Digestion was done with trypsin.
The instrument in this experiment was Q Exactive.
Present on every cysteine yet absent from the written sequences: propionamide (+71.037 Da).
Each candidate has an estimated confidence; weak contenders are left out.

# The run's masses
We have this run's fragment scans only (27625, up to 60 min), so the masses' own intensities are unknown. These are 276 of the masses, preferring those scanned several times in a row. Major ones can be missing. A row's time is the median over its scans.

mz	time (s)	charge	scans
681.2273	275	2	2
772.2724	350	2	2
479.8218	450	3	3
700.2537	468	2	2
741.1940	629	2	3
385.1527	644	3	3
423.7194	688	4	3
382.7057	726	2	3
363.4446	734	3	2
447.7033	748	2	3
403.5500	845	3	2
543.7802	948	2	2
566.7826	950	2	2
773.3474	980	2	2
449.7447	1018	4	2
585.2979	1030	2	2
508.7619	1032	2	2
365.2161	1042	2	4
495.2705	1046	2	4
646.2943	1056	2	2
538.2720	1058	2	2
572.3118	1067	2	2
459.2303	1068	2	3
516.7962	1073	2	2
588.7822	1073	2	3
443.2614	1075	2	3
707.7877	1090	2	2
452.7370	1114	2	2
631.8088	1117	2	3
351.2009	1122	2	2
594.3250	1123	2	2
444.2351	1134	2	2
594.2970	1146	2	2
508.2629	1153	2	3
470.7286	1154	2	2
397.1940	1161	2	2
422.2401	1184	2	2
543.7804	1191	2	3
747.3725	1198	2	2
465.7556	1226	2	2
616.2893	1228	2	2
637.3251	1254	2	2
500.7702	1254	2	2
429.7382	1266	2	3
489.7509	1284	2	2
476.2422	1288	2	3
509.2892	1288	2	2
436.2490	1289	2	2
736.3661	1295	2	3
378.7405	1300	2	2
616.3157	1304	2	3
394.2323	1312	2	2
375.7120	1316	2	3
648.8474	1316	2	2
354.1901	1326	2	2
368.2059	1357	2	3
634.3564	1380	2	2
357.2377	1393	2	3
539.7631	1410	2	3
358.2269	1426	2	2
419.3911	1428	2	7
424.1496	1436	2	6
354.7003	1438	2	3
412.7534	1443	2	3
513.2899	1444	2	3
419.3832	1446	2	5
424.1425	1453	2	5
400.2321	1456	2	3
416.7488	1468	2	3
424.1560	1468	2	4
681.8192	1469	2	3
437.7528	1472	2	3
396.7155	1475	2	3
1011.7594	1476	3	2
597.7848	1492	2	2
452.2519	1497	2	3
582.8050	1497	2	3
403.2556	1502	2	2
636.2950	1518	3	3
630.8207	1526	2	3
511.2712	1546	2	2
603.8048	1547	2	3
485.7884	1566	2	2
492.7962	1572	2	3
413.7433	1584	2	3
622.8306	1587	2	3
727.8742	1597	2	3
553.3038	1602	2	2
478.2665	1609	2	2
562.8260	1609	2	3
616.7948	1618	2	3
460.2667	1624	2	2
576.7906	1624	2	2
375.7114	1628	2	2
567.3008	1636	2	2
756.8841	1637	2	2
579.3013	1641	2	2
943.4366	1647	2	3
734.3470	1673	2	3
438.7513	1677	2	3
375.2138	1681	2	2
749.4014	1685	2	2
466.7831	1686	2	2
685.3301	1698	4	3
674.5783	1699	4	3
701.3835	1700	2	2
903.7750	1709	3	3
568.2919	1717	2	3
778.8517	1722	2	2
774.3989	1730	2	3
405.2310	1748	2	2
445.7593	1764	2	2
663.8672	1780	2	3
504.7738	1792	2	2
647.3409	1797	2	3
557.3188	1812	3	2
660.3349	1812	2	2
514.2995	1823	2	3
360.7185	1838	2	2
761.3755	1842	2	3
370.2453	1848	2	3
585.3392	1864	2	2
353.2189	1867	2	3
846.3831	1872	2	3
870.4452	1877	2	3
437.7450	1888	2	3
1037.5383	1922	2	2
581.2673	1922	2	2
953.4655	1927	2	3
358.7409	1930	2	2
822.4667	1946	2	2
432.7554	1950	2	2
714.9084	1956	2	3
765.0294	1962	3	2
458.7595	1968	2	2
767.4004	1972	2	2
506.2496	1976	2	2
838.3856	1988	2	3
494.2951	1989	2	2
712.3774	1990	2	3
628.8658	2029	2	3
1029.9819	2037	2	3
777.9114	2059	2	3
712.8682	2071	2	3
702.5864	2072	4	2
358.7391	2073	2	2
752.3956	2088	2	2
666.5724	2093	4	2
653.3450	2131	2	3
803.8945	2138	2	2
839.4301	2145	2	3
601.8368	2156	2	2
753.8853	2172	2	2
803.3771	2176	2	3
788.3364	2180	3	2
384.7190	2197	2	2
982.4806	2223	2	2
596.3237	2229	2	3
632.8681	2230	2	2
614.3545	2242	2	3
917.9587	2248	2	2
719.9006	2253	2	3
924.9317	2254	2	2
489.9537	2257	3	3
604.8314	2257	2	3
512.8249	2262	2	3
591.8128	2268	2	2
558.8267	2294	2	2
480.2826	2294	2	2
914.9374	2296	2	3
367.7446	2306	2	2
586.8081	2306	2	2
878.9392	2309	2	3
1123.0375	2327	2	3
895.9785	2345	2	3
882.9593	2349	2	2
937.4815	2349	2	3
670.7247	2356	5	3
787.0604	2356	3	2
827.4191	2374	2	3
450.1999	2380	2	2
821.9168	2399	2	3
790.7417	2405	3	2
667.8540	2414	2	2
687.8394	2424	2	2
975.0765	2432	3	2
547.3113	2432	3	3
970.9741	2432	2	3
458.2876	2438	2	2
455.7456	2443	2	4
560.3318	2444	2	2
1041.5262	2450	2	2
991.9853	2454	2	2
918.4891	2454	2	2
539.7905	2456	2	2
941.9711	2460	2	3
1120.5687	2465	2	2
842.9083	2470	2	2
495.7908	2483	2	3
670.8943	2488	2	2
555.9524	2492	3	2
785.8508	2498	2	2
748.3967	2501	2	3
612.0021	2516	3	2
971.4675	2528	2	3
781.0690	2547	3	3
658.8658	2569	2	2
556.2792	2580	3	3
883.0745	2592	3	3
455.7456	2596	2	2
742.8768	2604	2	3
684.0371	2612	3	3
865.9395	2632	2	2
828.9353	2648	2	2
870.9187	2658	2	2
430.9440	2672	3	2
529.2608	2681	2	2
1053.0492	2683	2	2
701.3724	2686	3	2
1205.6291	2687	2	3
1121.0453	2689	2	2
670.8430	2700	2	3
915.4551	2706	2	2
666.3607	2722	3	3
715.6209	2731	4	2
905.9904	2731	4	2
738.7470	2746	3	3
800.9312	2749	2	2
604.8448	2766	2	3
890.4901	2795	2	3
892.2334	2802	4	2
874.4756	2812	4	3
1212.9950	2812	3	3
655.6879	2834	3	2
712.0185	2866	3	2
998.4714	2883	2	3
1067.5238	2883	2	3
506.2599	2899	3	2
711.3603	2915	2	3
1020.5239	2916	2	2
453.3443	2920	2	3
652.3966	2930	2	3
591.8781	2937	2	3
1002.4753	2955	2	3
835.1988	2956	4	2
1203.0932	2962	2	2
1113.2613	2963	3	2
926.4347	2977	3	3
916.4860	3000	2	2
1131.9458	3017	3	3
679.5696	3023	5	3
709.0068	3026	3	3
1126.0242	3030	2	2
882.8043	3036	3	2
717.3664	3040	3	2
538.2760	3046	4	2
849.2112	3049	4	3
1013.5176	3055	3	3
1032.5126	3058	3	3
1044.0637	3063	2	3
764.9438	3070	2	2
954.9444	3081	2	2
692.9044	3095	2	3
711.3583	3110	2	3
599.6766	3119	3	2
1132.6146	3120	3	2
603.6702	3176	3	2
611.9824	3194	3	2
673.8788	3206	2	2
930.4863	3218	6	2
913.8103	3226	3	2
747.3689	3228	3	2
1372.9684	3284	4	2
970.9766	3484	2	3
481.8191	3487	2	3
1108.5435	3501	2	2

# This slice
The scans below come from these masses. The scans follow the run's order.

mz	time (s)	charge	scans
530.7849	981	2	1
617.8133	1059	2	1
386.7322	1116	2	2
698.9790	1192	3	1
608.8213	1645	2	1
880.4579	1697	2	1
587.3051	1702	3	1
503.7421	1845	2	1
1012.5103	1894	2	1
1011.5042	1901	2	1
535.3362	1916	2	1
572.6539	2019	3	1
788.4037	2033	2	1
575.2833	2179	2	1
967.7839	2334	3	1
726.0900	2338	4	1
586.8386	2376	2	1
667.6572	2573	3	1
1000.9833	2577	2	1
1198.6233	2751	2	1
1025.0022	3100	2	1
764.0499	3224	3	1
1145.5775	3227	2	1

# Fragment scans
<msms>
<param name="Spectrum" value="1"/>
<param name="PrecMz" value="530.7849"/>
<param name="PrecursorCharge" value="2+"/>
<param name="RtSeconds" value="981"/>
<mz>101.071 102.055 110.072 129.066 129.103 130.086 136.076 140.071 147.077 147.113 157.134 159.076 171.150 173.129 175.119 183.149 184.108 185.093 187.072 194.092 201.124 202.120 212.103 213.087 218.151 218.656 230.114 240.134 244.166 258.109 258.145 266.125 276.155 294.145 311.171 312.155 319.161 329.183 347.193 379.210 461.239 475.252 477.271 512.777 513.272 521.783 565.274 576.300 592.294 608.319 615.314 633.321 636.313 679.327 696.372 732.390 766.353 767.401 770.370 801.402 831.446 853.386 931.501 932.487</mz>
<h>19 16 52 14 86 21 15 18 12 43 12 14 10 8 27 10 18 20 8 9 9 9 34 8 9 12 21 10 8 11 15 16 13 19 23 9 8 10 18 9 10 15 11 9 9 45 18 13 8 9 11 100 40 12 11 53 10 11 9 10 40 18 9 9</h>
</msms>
Assignments:
147.11	y1 +K
276.16	y2 +E
347.19	y3 +A
475.25	y5 +GA
576.30	y6 +T
633.32	y7 +G
732.39	y8 +V
230.11	b2 +QT
329.18	b3 +V
129.10	y1-H2O
130.09	y1-NH3
258.15	y2-H2O
615.31	y7-H2O
212.10	b2-H2O
213.09	b2-NH3
311.17	b3-H2O
312.16	b3-NH3
696.37	b8-H2O
767.40	b9-H2O
101.07	a1
202.12	a2
521.78	p-H2O++
129.07	internal GA
159.08	internal GT
173.13	internal TV-CO
201.12	internal TV
102.06	Imm-E
Possible sequences:
* QTVVGTGAAEK [0.99]
Probable co-eluting peptide: HQIEGAVSSSDASTAK, 3+, precursor 529.93. Ions: y2 218.15, b2 266.13, b3 379.21, y5 477.27, b5 565.27, y6 592.29, b6 636.31, y7 679.33, y8 766.35, y9 853.39

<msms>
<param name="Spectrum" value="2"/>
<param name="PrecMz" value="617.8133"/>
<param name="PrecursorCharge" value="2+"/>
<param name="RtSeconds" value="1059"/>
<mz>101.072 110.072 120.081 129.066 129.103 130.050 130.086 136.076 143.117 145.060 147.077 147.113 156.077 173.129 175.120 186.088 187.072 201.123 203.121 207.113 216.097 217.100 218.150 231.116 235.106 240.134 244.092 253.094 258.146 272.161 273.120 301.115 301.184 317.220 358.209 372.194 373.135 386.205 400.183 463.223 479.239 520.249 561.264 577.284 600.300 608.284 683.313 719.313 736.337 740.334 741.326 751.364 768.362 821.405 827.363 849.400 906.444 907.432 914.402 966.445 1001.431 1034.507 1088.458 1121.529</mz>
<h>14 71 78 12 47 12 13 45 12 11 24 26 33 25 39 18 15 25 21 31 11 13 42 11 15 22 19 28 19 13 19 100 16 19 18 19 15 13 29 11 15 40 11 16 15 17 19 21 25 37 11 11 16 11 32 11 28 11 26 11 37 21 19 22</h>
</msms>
Assignments:
156.08	y1 +H
479.24	y4 +SHV
608.28	y5 +E
736.34	y6 +Q
906.44	y8 +GI
1034.51	y10 +GA
1121.53	y11 +S
561.26	y11++
201.12	b2 +IS
258.15	b3 +G
386.21	b5 +AG
719.31	y6-NH3
240.13	b3-H2O
173.13	a2
358.21	a5
186.09	internal GAG
216.10	internal SGA
273.12	internal SGAG
101.07	Imm-Q
110.07	Imm-H
Possible sequences:
* ISGAGIQESHVH [0.99]

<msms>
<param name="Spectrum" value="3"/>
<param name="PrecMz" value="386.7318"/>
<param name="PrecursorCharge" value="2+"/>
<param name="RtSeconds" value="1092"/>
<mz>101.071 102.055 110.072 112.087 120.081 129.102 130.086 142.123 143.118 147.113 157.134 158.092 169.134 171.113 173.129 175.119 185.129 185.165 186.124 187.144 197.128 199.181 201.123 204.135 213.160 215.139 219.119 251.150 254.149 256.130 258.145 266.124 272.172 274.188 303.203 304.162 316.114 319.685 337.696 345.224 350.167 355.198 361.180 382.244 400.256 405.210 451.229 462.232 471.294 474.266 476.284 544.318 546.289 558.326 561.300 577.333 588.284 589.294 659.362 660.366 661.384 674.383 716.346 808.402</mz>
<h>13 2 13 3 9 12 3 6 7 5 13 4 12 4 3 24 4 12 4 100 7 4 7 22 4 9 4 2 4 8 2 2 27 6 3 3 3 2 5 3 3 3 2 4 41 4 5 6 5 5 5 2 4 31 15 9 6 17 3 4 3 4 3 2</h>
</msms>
Assignments:
147.11	y1 +K
204.14	y2 +G
303.20	y3 +V
400.26	y4 +P
471.29	y5 +A
558.33	y6 +S
215.14	b2 +TI
129.10	y1-H2O
130.09	y1-NH3
186.12	y2-H2O
382.24	y4-H2O
197.13	b2-H2O
355.20	b4-H2O
187.14	a2
173.13	internal IS-CO
201.12	internal IS
254.15	internal PVG
256.13	internal SAP
Possible sequences:
* TISAPVGK [0.99]

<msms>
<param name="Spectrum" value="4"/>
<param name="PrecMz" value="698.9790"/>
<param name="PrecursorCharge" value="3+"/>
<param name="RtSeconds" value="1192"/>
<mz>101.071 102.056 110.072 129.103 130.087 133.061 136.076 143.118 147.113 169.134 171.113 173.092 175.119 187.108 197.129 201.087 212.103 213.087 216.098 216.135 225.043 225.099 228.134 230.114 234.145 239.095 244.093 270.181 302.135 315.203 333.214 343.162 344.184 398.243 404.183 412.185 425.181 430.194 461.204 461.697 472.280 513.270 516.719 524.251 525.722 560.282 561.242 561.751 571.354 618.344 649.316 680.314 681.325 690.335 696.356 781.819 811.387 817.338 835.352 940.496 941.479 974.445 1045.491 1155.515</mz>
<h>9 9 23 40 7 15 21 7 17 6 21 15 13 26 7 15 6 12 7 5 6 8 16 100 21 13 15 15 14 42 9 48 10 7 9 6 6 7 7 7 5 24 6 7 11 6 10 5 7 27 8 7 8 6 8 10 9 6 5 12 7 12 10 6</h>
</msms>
Assignments:
147.11	y1 +K
234.15	y2 +S
333.21	y3 +V
696.36	y6 +YAE
811.39	y7 +D
974.45	y8 +Y
1045.49	y9 +A
201.09	b2 +AE
425.18	b4 +SH
524.25	b5 +V
835.35	b7 +CH
461.70	b8++ +S
525.72	b9++ +Q
561.24	b10++ +A
781.82	b13++ +YDY
817.34	b14++ +A
129.10	y1-H2O
130.09	y1-NH3
216.14	y2-H2O
315.20	y3-H2O
516.72	b9-H2O++
173.09	a2
101.07	Imm-Q
102.06	Imm-E
110.07	Imm-H
136.08	Imm-Y
Possible sequences:
* AESHVCHSQAYDYAEVSK [0.99]

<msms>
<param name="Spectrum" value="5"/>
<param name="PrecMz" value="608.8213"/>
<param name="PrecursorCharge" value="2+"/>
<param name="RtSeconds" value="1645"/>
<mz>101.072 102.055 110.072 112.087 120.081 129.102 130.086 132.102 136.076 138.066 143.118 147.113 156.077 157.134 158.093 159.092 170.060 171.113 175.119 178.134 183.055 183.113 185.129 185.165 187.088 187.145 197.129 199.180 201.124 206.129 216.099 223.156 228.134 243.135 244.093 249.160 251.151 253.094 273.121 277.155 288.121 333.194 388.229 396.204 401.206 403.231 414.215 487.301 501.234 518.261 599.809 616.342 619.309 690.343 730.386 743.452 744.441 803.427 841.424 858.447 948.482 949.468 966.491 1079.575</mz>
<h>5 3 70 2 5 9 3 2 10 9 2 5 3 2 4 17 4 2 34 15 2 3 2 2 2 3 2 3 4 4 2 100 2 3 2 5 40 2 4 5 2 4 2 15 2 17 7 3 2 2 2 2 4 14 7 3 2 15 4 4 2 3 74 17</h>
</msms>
Assignments:
175.12	y1 +R
403.23	y3 +LD
518.26	y4 +D
619.31	y5 +T
690.34	y6 +A
803.43	y7 +L
966.49	y8 +Y
1079.58	y9 +I
251.15	b2 +HI
414.22	b3 +Y
158.09	y1-NH3
273.12	y2-NH3
501.23	y4-NH3
948.48	y8-H2O
949.47	y8-NH3
396.20	b3-H2O
223.16	a2
599.81	p-H2O++
157.13	internal LA-CO
185.13	internal LA
249.16	internal IY-CO
277.16	internal IY
288.12	internal ATD
401.21	internal LATD
110.07	Imm-H
112.09	Imm-R-NH3
136.08	Imm-Y
Possible sequences:
* HIYLATDLDR [0.99]

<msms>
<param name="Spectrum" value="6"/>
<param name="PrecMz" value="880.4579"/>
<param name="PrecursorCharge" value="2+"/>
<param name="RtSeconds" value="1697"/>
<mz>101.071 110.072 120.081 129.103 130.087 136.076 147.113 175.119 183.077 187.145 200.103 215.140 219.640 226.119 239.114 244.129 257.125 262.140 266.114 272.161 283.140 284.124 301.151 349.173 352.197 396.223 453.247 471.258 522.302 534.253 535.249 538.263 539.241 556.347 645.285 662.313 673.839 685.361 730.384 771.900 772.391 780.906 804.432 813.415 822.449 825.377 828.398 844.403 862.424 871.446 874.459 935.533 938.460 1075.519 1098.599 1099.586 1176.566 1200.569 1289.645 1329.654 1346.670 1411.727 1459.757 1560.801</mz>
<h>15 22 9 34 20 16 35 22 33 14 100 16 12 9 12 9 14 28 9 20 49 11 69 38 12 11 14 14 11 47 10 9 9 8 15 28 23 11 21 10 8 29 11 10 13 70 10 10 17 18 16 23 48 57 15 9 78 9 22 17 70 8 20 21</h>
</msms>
Assignments:
147.11	y1 +K
262.14	y2 +D
349.17	y3 +S
534.25	y5 +GQ
662.31	y6 +Q
825.38	y7 +Y
938.46	y8 +L
1075.52	y9 +H
538.26	y9++
1176.57	y10 +T
1289.65	y11 +I
1346.67	y12 +G
673.84	y12++
1459.76	y13 +L
730.38	y13++
1560.80	y14 +T
780.91	y14++
200.10	b2 +AQ
301.15	b3 +T
471.26	b5 +LG
822.45	b8 +ITH
935.53	b9 +L
1098.60	b10 +Y
1411.73	b13 +QGQ
129.10	y1-H2O
130.09	y1-NH3
244.13	y2-H2O
645.29	y6-NH3
1329.65	y12-NH3
771.90	y14-H2O++
772.39	y14-NH3++
183.08	b2-NH3
283.14	b3-H2O
284.12	b3-NH3
396.22	b4-H2O
453.25	b5-H2O
804.43	b8-H2O
871.45	p-H2O++
187.15	internal TL-CO
215.14	internal TL
239.11	internal TH
272.16	internal TLG
352.20	internal ITH
101.07	Imm-Q
110.07	Imm-H
136.08	Imm-Y
Possible sequences:
* AQTLGITHLYQGQSDK [0.99]

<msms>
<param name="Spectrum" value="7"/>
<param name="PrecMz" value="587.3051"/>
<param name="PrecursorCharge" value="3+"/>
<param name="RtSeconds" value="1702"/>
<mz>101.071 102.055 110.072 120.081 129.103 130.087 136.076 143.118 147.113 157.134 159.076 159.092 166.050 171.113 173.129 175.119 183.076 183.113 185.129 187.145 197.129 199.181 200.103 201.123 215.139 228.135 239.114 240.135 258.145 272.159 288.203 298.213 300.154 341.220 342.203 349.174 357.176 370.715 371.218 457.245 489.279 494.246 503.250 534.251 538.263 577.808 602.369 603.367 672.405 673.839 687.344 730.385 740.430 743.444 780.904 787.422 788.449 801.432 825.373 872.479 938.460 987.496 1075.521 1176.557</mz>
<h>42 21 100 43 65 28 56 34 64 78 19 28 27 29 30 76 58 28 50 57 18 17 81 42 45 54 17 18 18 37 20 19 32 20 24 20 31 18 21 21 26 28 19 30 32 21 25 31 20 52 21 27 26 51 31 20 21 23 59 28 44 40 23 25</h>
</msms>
Same neutral mass as scan 6, at another charge and at about the same time. The peaks in common include that scan's y7, y8, y9, y9++, y10, y12++, y13++ and y14++.
Assignments:
147.11	y1 +K
349.17	y3 +SD
534.25	y5 +GQ
825.37	y7 +YQ
938.46	y8 +L
1075.52	y9 +H
538.26	y9++
1176.56	y10 +T
673.84	y12++ +GI
730.39	y13++ +L
780.90	y14++ +T
200.10	b2 +AQ
129.10	y1-H2O
130.09	y1-NH3
183.08	b2-NH3
272.16	internal TLG
101.07	Imm-Q
110.07	Imm-H
136.08	Imm-Y
Possible sequences:
* AQTLGITHLYQGQSDK [0.99]

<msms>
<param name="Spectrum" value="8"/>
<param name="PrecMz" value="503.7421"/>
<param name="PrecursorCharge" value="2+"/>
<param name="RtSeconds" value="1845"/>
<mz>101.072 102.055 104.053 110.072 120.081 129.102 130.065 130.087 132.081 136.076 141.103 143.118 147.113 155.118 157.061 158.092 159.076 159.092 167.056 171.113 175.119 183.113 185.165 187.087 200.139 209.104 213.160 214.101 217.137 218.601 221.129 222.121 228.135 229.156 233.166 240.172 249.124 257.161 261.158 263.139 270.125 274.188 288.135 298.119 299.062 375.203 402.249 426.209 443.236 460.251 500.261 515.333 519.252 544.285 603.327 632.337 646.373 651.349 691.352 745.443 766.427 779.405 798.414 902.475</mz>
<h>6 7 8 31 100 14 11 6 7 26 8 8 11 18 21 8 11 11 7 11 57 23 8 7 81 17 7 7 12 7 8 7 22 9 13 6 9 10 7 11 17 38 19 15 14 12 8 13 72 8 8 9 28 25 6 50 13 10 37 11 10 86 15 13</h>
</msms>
Assignments:
175.12	y1 +R
443.24	y4 +PGN
222.12	y4++
544.29	y5 +T
691.35	y6 +F
158.09	y1-NH3
426.21	y4-NH3
298.12	b2-H2O
102.06	a1
288.14	a2
120.08	Imm-F
159.09	Imm-W
Possible sequences:
* EWFTPGNR [0.80]

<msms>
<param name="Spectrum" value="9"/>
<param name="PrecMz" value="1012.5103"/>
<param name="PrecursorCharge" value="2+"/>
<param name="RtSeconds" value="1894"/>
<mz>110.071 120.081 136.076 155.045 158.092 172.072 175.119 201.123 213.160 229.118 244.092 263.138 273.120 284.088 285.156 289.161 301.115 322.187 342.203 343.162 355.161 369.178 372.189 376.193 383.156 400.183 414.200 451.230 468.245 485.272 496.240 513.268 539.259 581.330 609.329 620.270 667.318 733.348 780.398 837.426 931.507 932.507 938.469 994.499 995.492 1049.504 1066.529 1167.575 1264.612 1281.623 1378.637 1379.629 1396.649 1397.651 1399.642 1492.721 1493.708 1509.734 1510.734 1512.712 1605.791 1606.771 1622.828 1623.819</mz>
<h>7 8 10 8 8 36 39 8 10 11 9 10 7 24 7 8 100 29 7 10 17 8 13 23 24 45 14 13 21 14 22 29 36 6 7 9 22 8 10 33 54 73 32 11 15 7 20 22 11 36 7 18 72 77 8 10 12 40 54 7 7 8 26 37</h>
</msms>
Assignments:
175.12	y1 +R
289.16	y2 +N
376.19	y3 +S
539.26	y4 +Y
667.32	y5 +Q
780.40	y6 +L
837.43	y7 +G
938.47	y8 +T
1066.53	y9 +Q
1167.58	y10 +T
1281.62	y11 +N
1396.65	y12 +D
1509.73	y13 +I
1622.83	y14 +L
172.07	b2 +GN
301.12	b3 +E
400.18	b4 +V
513.27	b5 +L
158.09	y1-NH3
1049.50	y9-NH3
1378.64	y12-H2O
1379.63	y12-NH3
1605.79	y14-NH3
155.05	b2-NH3
284.09	b3-NH3
383.16	b4-NH3
496.24	b5-NH3
609.33	b6-NH3
273.12	a3
372.19	a4
485.27	a5
201.12	internal EV-CO
213.16	internal VL
229.12	internal EV
244.09	internal NE
342.20	internal EVL
343.16	internal NEV
136.08	Imm-Y
1397.65	y12 isotope
1510.73	y13 isotope
1623.82	y14 isotope
Possible sequences:
* GNEVLIDNTQTGLQYSNR at M+2 [0.90]

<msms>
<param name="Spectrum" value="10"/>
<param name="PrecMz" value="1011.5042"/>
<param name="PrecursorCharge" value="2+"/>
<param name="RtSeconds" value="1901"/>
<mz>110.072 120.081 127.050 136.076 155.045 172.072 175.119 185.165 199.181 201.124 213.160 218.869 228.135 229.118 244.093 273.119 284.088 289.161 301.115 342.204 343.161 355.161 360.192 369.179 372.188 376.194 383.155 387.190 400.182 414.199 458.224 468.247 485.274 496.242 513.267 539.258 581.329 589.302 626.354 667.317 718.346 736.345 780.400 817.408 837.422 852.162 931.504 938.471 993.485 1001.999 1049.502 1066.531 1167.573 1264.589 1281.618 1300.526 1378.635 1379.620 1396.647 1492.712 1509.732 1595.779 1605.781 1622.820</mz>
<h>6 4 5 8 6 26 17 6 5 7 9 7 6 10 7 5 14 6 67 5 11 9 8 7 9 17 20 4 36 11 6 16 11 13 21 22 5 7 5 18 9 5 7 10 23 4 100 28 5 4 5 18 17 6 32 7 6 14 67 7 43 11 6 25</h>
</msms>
Assignments:
175.12	y1 +R
289.16	y2 +N
376.19	y3 +S
539.26	y4 +Y
667.32	y5 +Q
780.40	y6 +L
837.42	y7 +G
938.47	y8 +T
1066.53	y9 +Q
1167.57	y10 +T
1281.62	y11 +N
1396.65	y12 +D
1509.73	y13 +I
1622.82	y14 +L
172.07	b2 +GN
301.12	b3 +E
400.18	b4 +V
513.27	b5 +L
626.35	b6 +I
1049.50	y9-NH3
1264.59	y11-NH3
1378.64	y12-H2O
1379.62	y12-NH3
1492.71	y13-NH3
1605.78	y14-NH3
155.05	b2-NH3
284.09	b3-NH3
383.16	b4-NH3
496.24	b5-NH3
273.12	a3
372.19	a4
485.27	a5
185.17	internal VL-CO
201.12	internal EV-CO
213.16	internal VL
229.12	internal EV
244.09	internal NE
342.20	internal EVL
343.16	internal NEV
136.08	Imm-Y
Possible sequences:
* GNEVLIDNTQTGLQYSNR [0.99]

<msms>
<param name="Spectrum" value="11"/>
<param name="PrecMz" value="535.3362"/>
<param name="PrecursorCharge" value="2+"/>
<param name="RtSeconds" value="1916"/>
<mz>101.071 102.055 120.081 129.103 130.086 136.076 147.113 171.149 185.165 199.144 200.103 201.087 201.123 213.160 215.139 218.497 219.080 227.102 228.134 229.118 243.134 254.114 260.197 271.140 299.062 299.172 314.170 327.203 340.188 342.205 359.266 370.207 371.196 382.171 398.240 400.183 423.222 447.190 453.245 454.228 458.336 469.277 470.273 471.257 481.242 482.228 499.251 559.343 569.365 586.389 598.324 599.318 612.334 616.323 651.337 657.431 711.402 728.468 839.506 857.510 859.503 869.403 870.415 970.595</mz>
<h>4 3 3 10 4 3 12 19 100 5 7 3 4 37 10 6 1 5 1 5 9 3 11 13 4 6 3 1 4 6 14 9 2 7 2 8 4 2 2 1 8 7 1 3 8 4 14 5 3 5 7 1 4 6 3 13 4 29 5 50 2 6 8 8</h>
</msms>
Assignments:
147.11	y1 +K
260.20	y2 +L
359.27	y3 +V
458.34	y4 +V
586.39	y5 +Q
657.43	y6 +A
728.47	y7 +A
857.51	y8 +E
970.60	y9 +L
213.16	b2 +VL
342.21	b3 +E
612.33	b6 +AAQ
711.40	b7 +V
129.10	y1-H2O
130.09	y1-NH3
569.37	y5-NH3
839.51	y8-H2O
185.17	a2
171.15	internal VV-CO
199.14	internal VV
200.10	internal AQ
201.09	internal EA
215.14	internal LE-CO
228.13	internal QV
243.13	internal LE
271.14	internal AAQ
299.17	internal AQV
314.17	internal LEA
327.20	internal QVV
370.21	internal AAQV
398.24	internal AQVV
400.18	internal EAAQ
101.07	Imm-Q
102.06	Imm-E
Possible sequences:
* VLEAAQVVLK [0.99]

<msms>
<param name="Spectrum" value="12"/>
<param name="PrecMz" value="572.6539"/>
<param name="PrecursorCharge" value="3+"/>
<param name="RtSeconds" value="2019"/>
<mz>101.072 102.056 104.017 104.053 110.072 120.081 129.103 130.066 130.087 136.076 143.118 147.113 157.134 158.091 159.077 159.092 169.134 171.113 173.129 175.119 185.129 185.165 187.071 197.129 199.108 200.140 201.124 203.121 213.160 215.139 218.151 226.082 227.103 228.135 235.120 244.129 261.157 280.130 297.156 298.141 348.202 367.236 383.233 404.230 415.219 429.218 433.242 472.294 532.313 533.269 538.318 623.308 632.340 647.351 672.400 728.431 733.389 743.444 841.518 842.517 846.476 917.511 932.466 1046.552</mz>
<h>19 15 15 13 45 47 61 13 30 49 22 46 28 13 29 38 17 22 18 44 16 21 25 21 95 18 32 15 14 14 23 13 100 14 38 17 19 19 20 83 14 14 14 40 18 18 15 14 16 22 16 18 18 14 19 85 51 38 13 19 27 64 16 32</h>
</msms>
Assignments:
147.11	y1 +K
433.24	y5
532.31	y6 +V
728.43	y8 +PV
841.52	y9 +I
538.32	y11++ +PH
129.10	y1-H2O
130.09	y1-NH3
226.08	b2-NH3
429.22	b8-H2O++
101.07	a1
102.06	Imm-E
110.07	Imm-H
Possible sequences:
* QNVEGLPHIPVVAASGK [0.90]

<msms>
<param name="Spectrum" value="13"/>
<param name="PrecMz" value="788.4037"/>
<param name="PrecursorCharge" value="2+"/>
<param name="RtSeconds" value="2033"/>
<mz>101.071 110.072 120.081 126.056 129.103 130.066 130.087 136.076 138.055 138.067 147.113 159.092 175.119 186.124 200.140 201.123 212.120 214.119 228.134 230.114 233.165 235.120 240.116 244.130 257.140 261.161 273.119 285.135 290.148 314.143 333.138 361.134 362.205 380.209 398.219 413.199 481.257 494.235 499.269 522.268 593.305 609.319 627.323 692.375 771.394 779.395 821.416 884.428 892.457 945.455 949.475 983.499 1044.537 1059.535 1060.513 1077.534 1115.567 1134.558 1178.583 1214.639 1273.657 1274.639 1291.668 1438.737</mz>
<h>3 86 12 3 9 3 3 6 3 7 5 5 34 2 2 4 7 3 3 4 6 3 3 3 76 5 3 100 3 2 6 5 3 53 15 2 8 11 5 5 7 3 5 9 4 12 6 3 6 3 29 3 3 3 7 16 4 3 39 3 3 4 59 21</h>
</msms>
Assignments:
175.12	y1 +R
290.15	y2 +D
494.24	y4 +GF
593.31	y5 +V
692.38	y6 +V
821.42	y7 +E
892.46	y8 +A
949.48	y9 +G
1077.53	y10 +Q
1178.58	y11 +T
1291.67	y12 +L
1438.74	y13 +F
285.14	b2 +HF
398.22	b3 +L
499.27	b4 +T
627.32	b5 +Q
884.43	b8 +GAE
983.50	b9 +V
273.12	y2-NH3
1060.51	y10-NH3
1273.66	y12-H2O
1274.64	y12-NH3
380.21	b3-H2O
481.26	b4-H2O
609.32	b5-H2O
257.14	a2
779.40	p-H2O++
230.11	internal TQ
233.17	internal FL-CO
261.16	internal FL
362.21	internal FLT
101.07	Imm-Q
110.07	Imm-H
120.08	Imm-F
Possible sequences:
* HFLTQGAEVVGFDR [0.99]

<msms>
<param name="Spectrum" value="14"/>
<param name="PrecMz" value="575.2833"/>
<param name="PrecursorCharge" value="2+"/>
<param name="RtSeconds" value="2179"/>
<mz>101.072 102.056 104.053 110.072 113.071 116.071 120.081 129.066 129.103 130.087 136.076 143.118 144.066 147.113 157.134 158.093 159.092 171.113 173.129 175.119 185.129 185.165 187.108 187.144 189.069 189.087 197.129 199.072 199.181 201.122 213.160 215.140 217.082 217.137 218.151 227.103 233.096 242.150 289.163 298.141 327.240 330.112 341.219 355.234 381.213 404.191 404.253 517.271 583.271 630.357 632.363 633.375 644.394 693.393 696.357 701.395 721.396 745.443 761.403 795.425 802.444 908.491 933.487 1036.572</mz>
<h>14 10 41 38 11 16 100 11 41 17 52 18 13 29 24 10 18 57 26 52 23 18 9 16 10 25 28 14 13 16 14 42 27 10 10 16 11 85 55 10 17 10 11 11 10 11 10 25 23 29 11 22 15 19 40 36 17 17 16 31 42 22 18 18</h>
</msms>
Assignments:
175.12	y1 +R
289.16	y2 +N
404.19	y3 +D
517.27	y4 +L
630.36	y5 +L
701.40	y6 +A
802.44	y7 +T
933.49	y8 +M
217.08	b2 +DT
158.09	y1-NH3
199.07	b2-H2O
330.11	b3-H2O
189.09	a2
104.05	Imm-M
Possible sequences:
* DTMTALLDNR [0.99]

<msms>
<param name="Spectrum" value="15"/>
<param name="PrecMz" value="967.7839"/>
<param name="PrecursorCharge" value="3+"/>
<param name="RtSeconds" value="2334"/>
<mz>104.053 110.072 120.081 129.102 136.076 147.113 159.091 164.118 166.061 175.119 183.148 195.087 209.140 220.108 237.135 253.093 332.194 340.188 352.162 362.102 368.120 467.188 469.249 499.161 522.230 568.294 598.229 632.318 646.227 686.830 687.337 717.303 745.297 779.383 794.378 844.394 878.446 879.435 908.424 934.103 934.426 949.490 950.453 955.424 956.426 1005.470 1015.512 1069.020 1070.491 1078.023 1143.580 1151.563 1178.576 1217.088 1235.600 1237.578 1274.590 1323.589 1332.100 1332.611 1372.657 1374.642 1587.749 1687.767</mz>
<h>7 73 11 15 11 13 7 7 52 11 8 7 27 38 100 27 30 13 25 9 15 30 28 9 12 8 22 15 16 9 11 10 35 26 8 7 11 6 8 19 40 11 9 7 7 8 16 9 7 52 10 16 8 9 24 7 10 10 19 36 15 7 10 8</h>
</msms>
Assignments:
147.11	y1 +K
332.19	y3 +GQ
469.25	y4 +H
632.32	y5 +Y
779.38	y6 +F
878.45	y7 +V
1015.51	y8 +H
1178.58	y9 +Y
1235.60	y10 +G
1372.66	y11 +H
686.83	y11++
1587.75	y13 +SQ
794.38	y13++
237.14	b2 +VH
352.16	b3 +D
467.19	b4 +D
598.23	b5 +M
745.30	b6 +F
129.10	y1-H2O
1070.49	y18-NH3++
209.14	a2
717.30	a6
195.09	internal HG
253.09	internal HD
362.10	internal DDM
368.12	internal HDD
499.16	internal HDDM
104.05	Imm-M
110.07	Imm-H
120.08	Imm-F
136.08	Imm-Y
687.34	y11++ isotope
Possible sequences:
* VHDDMFP(+15.99)LEDVSQHGYHVFYHGQK [0.50]
* VHDDM(+15.99)FPLEDVSQHGYHVFYHGQK [0.40]
Positional isomers that this scan does not fully resolve.

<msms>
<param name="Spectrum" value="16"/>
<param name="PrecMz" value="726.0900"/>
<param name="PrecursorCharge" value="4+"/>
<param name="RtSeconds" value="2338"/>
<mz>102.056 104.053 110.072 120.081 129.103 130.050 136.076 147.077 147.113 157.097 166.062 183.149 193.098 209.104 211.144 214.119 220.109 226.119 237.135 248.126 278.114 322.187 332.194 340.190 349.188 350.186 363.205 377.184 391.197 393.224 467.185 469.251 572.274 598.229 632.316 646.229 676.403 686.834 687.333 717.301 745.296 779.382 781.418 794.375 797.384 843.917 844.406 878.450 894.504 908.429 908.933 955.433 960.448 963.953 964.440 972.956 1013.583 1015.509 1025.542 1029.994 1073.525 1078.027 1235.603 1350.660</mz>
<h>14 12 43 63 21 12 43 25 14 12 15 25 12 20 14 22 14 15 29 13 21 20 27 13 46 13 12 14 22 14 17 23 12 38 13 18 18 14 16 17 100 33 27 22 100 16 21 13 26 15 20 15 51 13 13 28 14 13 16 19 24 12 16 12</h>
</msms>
Assignments:
147.11	y1 +K
332.19	y3 +GQ
469.25	y4 +H
632.32	y5 +Y
779.38	y6 +F
878.45	y7 +V
1015.51	y8 +H
1235.60	y10 +GY
686.83	y11++ +H
794.38	y13++ +SQ
843.92	y14++ +V
237.14	b2 +VH
467.19	b4 +DD
598.23	b5 +M
745.30	b6 +F
129.10	y1-H2O
717.30	a6
102.06	Imm-E
104.05	Imm-M
110.07	Imm-H
120.08	Imm-F
136.08	Imm-Y
687.33	y11++ isotope
Possible sequences:
* VHDDMFP(+15.99)LEDVSQHGYHVFYHGQK [0.60]
* VHDDM(+15.99)FPLEDVSQHGYHVFYHGQK [0.25]
Positional isomers that this scan does not fully resolve.

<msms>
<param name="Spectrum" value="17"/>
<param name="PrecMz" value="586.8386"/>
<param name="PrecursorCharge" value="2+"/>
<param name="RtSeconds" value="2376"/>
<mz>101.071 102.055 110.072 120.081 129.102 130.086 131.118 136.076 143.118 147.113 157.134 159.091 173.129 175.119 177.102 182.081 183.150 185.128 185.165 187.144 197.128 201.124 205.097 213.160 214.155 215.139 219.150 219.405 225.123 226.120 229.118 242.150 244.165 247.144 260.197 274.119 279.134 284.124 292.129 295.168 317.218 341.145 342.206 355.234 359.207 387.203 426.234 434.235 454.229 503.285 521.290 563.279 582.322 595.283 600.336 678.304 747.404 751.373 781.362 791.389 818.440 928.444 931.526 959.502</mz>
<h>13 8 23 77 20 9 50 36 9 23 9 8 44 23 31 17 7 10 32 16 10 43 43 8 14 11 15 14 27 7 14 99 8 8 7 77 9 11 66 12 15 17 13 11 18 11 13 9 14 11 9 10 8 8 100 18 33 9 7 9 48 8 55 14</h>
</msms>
Assignments:
147.11	y1 +K
260.20	y2 +I
317.22	y3 +G
503.29	y5 +GE
600.34	y6 +P
747.40	y7 +F
818.44	y8 +A
931.53	y9 +I
242.15	b2 +LQ
355.23	b3 +I
129.10	y1-H2O
130.09	y1-NH3
582.32	y6-H2O
521.29	y10-H2O++
225.12	b2-NH3
214.16	a2
284.12	internal PGE
341.15	internal PGEG
454.23	internal PGEGI
101.07	Imm-Q
102.06	Imm-E
120.08	Imm-F
Possible sequences:
* LQIAFPGEGIK [0.99]

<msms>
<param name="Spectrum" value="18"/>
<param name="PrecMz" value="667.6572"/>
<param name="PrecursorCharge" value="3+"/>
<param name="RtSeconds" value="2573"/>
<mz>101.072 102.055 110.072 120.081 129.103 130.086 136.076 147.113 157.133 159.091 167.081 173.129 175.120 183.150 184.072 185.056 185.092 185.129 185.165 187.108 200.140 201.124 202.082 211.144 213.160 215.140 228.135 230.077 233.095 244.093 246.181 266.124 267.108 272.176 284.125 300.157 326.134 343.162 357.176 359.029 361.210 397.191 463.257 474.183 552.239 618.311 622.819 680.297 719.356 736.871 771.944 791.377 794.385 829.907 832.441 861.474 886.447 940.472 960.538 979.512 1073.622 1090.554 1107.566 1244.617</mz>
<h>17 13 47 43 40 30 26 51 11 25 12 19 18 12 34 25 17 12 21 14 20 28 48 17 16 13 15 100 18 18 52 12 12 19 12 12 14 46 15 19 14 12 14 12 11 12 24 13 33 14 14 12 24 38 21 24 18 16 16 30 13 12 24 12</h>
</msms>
Assignments:
147.11	y1 +K
246.18	y2 +V
361.21	y3 +D
618.31	y5 +EQ
719.36	y6 +T
832.44	y7 +L
979.51	y8 +F
1107.57	y9 +Q
1244.62	y10 +H
622.82	y10++
736.87	y12++ +VE
794.39	y13++ +D
829.91	y14++ +A
886.45	y15++ +I
230.08	b2 +ND
343.16	b3 +I
129.10	y1-H2O
130.09	y1-NH3
1090.55	y9-NH3
326.13	b3-NH3
202.08	a2
157.13	internal IA-CO
185.13	internal IA
215.14	internal LT
244.09	internal QD
266.12	internal HQ
267.11	internal EH
300.16	internal DIA
474.18	internal TEQD
101.07	Imm-Q
102.06	Imm-E
110.07	Imm-H
120.08	Imm-F
Possible sequences:
* NDIADVEHQFLTEQDVK [0.99]

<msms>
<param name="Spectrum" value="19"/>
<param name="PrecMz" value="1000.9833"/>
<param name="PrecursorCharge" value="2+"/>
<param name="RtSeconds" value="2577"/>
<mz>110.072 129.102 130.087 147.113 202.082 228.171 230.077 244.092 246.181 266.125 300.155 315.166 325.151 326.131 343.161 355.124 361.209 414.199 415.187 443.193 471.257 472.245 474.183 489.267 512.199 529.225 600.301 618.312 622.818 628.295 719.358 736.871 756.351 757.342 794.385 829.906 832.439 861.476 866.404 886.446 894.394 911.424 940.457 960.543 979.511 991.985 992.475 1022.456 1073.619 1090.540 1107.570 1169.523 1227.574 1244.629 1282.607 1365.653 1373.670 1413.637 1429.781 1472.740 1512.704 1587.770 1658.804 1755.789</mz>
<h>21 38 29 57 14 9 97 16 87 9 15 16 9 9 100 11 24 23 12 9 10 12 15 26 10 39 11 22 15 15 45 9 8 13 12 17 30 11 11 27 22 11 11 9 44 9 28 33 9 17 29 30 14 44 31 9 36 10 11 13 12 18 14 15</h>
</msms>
The same neutral mass as scan 18, in a different charge state and at about the same time. Shared peaks include that scan's y8, y9, y10, y10++, y12++, y13++, y14++ and y15++.
Assignments:
147.11	y1 +K
246.18	y2 +V
361.21	y3 +D
489.27	y4 +Q
618.31	y5 +E
719.36	y6 +T
832.44	y7 +L
979.51	y8 +F
1107.57	y9 +Q
1244.63	y10 +H
622.82	y10++
1373.67	y11 +E
1472.74	y12 +V
736.87	y12++
1587.77	y13 +D
794.39	y13++
1658.80	y14 +A
829.91	y14++
886.45	y15++ +I
230.08	b2 +ND
343.16	b3 +I
414.20	b4 +A
529.23	b5 +D
628.30	b6 +V
757.34	b7 +E
894.39	b8 +H
1022.46	b9 +Q
1169.52	b10 +F
1282.61	b11 +L
1512.70	b13 +TE
1755.79	b15 +QD
129.10	y1-H2O
130.09	y1-NH3
228.17	y2-H2O
471.26	y4-H2O
472.25	y4-NH3
600.30	y5-H2O
1090.54	y9-NH3
325.15	b3-H2O
326.13	b3-NH3
512.20	b5-NH3
1365.65	b12-H2O
202.08	a2
315.17	a3
866.40	a8
991.99	p-H2O++
992.48	p-NH3++
244.09	internal QD
266.13	internal HQ
300.16	internal DIA
474.18	internal TEQD
110.07	Imm-H
Possible sequences:
* NDIADVEHQFLTEQDVK [0.99]

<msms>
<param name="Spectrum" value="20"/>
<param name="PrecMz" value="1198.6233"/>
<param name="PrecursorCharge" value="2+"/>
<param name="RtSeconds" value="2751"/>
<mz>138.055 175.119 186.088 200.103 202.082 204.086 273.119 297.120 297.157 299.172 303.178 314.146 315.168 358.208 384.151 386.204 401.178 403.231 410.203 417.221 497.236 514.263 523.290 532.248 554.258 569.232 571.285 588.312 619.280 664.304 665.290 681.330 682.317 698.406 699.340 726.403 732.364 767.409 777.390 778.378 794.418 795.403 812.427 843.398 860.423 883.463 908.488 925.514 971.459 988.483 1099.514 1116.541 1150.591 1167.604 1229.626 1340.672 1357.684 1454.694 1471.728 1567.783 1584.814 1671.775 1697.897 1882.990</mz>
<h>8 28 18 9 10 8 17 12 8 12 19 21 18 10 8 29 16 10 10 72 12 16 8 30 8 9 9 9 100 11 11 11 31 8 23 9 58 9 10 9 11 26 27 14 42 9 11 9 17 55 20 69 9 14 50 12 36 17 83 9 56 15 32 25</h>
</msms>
Assignments:
175.12	y1 +R
303.18	y2 +Q
417.22	y3 +N
532.25	y4 +D
619.28	y5 +S
732.36	y6 +L
860.42	y7 +Q
988.48	y8 +Q
1116.54	y9 +Q
1229.63	y10 +L
1357.68	y11 +Q
1471.73	y12 +N
1584.81	y13 +L
1697.90	y14 +L
1882.99	y16 +GQ
315.17	b3 +ISN
386.20	b4 +A
514.26	b5 +Q
571.29	b6 +G
699.34	b7 +Q
812.43	b8 +L
925.51	b9 +L
1167.60	b11 +NQ
843.40	y7-NH3
971.46	y8-NH3
1099.51	y9-NH3
1454.69	y12-NH3
1567.78	y13-NH3
297.16	b3-H2O
497.24	b5-NH3
554.26	b6-NH3
681.33	b7-H2O
682.32	b7-NH3
794.42	b8-H2O
795.40	b8-NH3
908.49	b9-NH3
1150.59	b11-NH3
358.21	a4
186.09	internal NA
200.10	internal AQ
202.08	internal SN
273.12	internal SNA
299.17	internal GQL
314.15	internal NAQ
401.18	internal SNAQ
Possible sequences:
* ISNAQGQLLNQLQQQLSDNQR [0.99]

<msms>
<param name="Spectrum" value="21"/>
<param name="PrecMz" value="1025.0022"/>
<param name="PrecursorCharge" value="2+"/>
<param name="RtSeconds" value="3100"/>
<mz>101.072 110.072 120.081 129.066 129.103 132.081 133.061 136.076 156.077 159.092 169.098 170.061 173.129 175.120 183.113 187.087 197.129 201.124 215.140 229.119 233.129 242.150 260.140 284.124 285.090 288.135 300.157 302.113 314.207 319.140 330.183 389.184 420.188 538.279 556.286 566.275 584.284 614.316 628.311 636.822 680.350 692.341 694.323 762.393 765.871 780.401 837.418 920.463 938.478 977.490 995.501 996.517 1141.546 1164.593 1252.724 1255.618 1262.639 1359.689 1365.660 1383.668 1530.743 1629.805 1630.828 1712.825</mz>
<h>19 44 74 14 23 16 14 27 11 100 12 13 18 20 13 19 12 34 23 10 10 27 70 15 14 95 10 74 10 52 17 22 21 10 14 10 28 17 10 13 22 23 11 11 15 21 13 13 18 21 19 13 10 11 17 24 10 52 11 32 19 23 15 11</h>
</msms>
Assignments:
133.06	y1 +N
319.14	y2 +W
420.19	y3 +T
300.16	b3 +EIG
584.28	b5 +FH
780.40	b7 +PV
837.42	b8 +G
938.48	b9 +T
995.50	b10 +G
1255.62	b12 +PY
628.31	b12++
1383.67	b13 +Q
692.34	b13++
1530.74	b14 +F
765.87	b14++
1629.81	b15 +V
302.11	y2-NH3
566.28	b5-H2O
762.39	b7-H2O
920.46	b9-H2O
977.49	b10-H2O
1365.66	b13-H2O
1712.83	b16-H2O
215.14	a2
556.29	a5
173.13	internal VT-CO
183.11	internal VT-H2O
197.13	internal PV
201.12	internal VT
260.14	internal TW-CO
288.14	internal TW
389.18	internal PYQ
101.07	Imm-Q
110.07	Imm-H
120.08	Imm-F
136.08	Imm-Y
159.09	Imm-W
Possible sequences:
* EIGFHPVGTGPYQFVTWN [0.99]

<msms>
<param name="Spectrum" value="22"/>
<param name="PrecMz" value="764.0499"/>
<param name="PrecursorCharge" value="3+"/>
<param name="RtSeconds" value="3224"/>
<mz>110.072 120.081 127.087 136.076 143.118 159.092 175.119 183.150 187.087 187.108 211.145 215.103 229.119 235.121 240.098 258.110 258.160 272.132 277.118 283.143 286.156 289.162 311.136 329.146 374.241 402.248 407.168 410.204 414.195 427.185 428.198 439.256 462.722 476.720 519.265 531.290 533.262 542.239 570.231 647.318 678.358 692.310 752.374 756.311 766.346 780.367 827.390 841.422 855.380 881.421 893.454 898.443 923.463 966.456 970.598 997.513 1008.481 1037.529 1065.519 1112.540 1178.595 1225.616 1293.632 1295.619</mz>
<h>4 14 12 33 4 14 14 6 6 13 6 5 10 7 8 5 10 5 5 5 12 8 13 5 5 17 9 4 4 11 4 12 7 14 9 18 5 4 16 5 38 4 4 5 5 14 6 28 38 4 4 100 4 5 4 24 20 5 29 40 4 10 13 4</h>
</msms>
Assignments:
175.12	y1 +R
289.16	y2 +N
402.25	y3 +L
531.29	y4 +E
678.36	y5 +F
841.42	y6 +Y
898.44	y7 +G
997.51	y8 +V
1112.54	y9 +D
1225.62	y10 +I
286.16	b2 +VW
692.31	b6
855.38	b7 +Y
428.20	b7++
476.72	b8++ +P
1065.52	b9 +L
533.26	b9++
1178.60	b10 +I
1293.63	b11 +D
647.32	b11++
881.42	y7-NH3
258.16	a2
827.39	a7
1037.53	a9
183.15	internal PL-CO
187.11	internal DV-CO
211.15	internal PL
215.10	internal DV
229.12	internal ID
235.12	internal PH
277.12	internal FE
407.17	internal PHGD
439.26	internal PLID
570.23	internal PHGDY
110.07	Imm-H
120.08	Imm-F
136.08	Imm-Y
159.09	Imm-W
Possible sequences:
* VWPHGDYPLIDVGYFELNR [0.99]

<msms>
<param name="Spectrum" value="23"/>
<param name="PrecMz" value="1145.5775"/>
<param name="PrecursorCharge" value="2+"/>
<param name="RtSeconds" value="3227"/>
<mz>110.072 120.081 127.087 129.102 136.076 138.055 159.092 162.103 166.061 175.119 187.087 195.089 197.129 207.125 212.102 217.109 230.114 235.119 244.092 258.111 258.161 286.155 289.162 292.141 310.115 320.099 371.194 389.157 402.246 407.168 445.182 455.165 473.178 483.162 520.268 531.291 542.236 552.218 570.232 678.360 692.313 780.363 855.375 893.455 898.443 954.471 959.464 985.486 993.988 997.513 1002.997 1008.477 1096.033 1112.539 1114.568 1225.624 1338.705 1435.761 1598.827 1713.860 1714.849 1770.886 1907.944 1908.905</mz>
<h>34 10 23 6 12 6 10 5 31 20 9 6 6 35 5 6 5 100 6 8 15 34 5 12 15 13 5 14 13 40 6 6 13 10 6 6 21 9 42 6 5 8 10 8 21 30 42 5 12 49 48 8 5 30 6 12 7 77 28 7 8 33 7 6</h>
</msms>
The same neutral mass as scan 22, in a different charge state and at about the same time. Shared peaks include scan 22's y2, y3, y4, y5, y7, y8, y9 and y10.
Assignments:
175.12	y1 +R
289.16	y2 +N
402.25	y3 +L
531.29	y4 +E
678.36	y5 +F
898.44	y7 +GY
997.51	y8 +V
1112.54	y9 +D
1225.62	y10 +I
1338.71	y11 +L
1435.76	y12 +P
1598.83	y13 +Y
1713.86	y14 +D
1770.89	y15 +G
1907.94	y16 +H
954.47	y16++
1003.00	y17++ +P
1096.03	y18++ +W
286.16	b2 +VW
520.27	b4 +PH
692.31	b6 +GD
855.38	b7 +Y
993.99	y17-H2O++
258.16	a2
195.09	internal HG
207.13	internal PH-CO
235.12	internal PH
292.14	internal PHG
310.12	internal HGD
407.17	internal PHGD
473.18	internal HGDY
570.23	internal PHGDY
110.07	Imm-H
120.08	Imm-F
136.08	Imm-Y
159.09	Imm-W
1714.85	y14 isotope
Possible sequences:
* VWPHGDYPLIDVGYFELNR [0.90]

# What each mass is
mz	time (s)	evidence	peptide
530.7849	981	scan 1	QTVVGTGAAEK
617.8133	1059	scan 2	ISGAGIQESHVH
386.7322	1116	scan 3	TISAPVGK
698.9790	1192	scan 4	AESHVCHSQAYDYAEVSK
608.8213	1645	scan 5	HIYLATDLDR
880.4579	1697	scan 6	AQTLGITHLYQGQSDK
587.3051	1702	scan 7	AQTLGITHLYQGQSDK
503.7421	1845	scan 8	EWFTPGNR (uncertain)
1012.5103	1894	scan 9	GNEVLIDNTQTGLQYSNR at M+2
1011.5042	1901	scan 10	GNEVLIDNTQTGLQYSNR
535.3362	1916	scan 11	VLEAAQVVLK
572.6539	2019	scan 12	QNVEGLPHIPVVAASGK
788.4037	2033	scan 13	HFLTQGAEVVGFDR
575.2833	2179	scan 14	DTMTALLDNR
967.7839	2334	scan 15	VHDDMFP(+15.99)LEDVSQHGYHVFYHGQK (site uncertain)
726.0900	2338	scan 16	VHDDMFP(+15.99)LEDVSQHGYHVFYHGQK (site uncertain)
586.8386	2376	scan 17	LQIAFPGEGIK
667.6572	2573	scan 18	NDIADVEHQFLTEQDVK
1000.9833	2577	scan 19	NDIADVEHQFLTEQDVK
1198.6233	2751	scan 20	ISNAQGQLLNQLQQQLSDNQR
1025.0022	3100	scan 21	EIGFHPVGTGPYQFVTWN
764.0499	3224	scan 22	VWPHGDYPLIDVGYFELNR
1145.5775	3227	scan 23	VWPHGDYPLIDVGYFELNR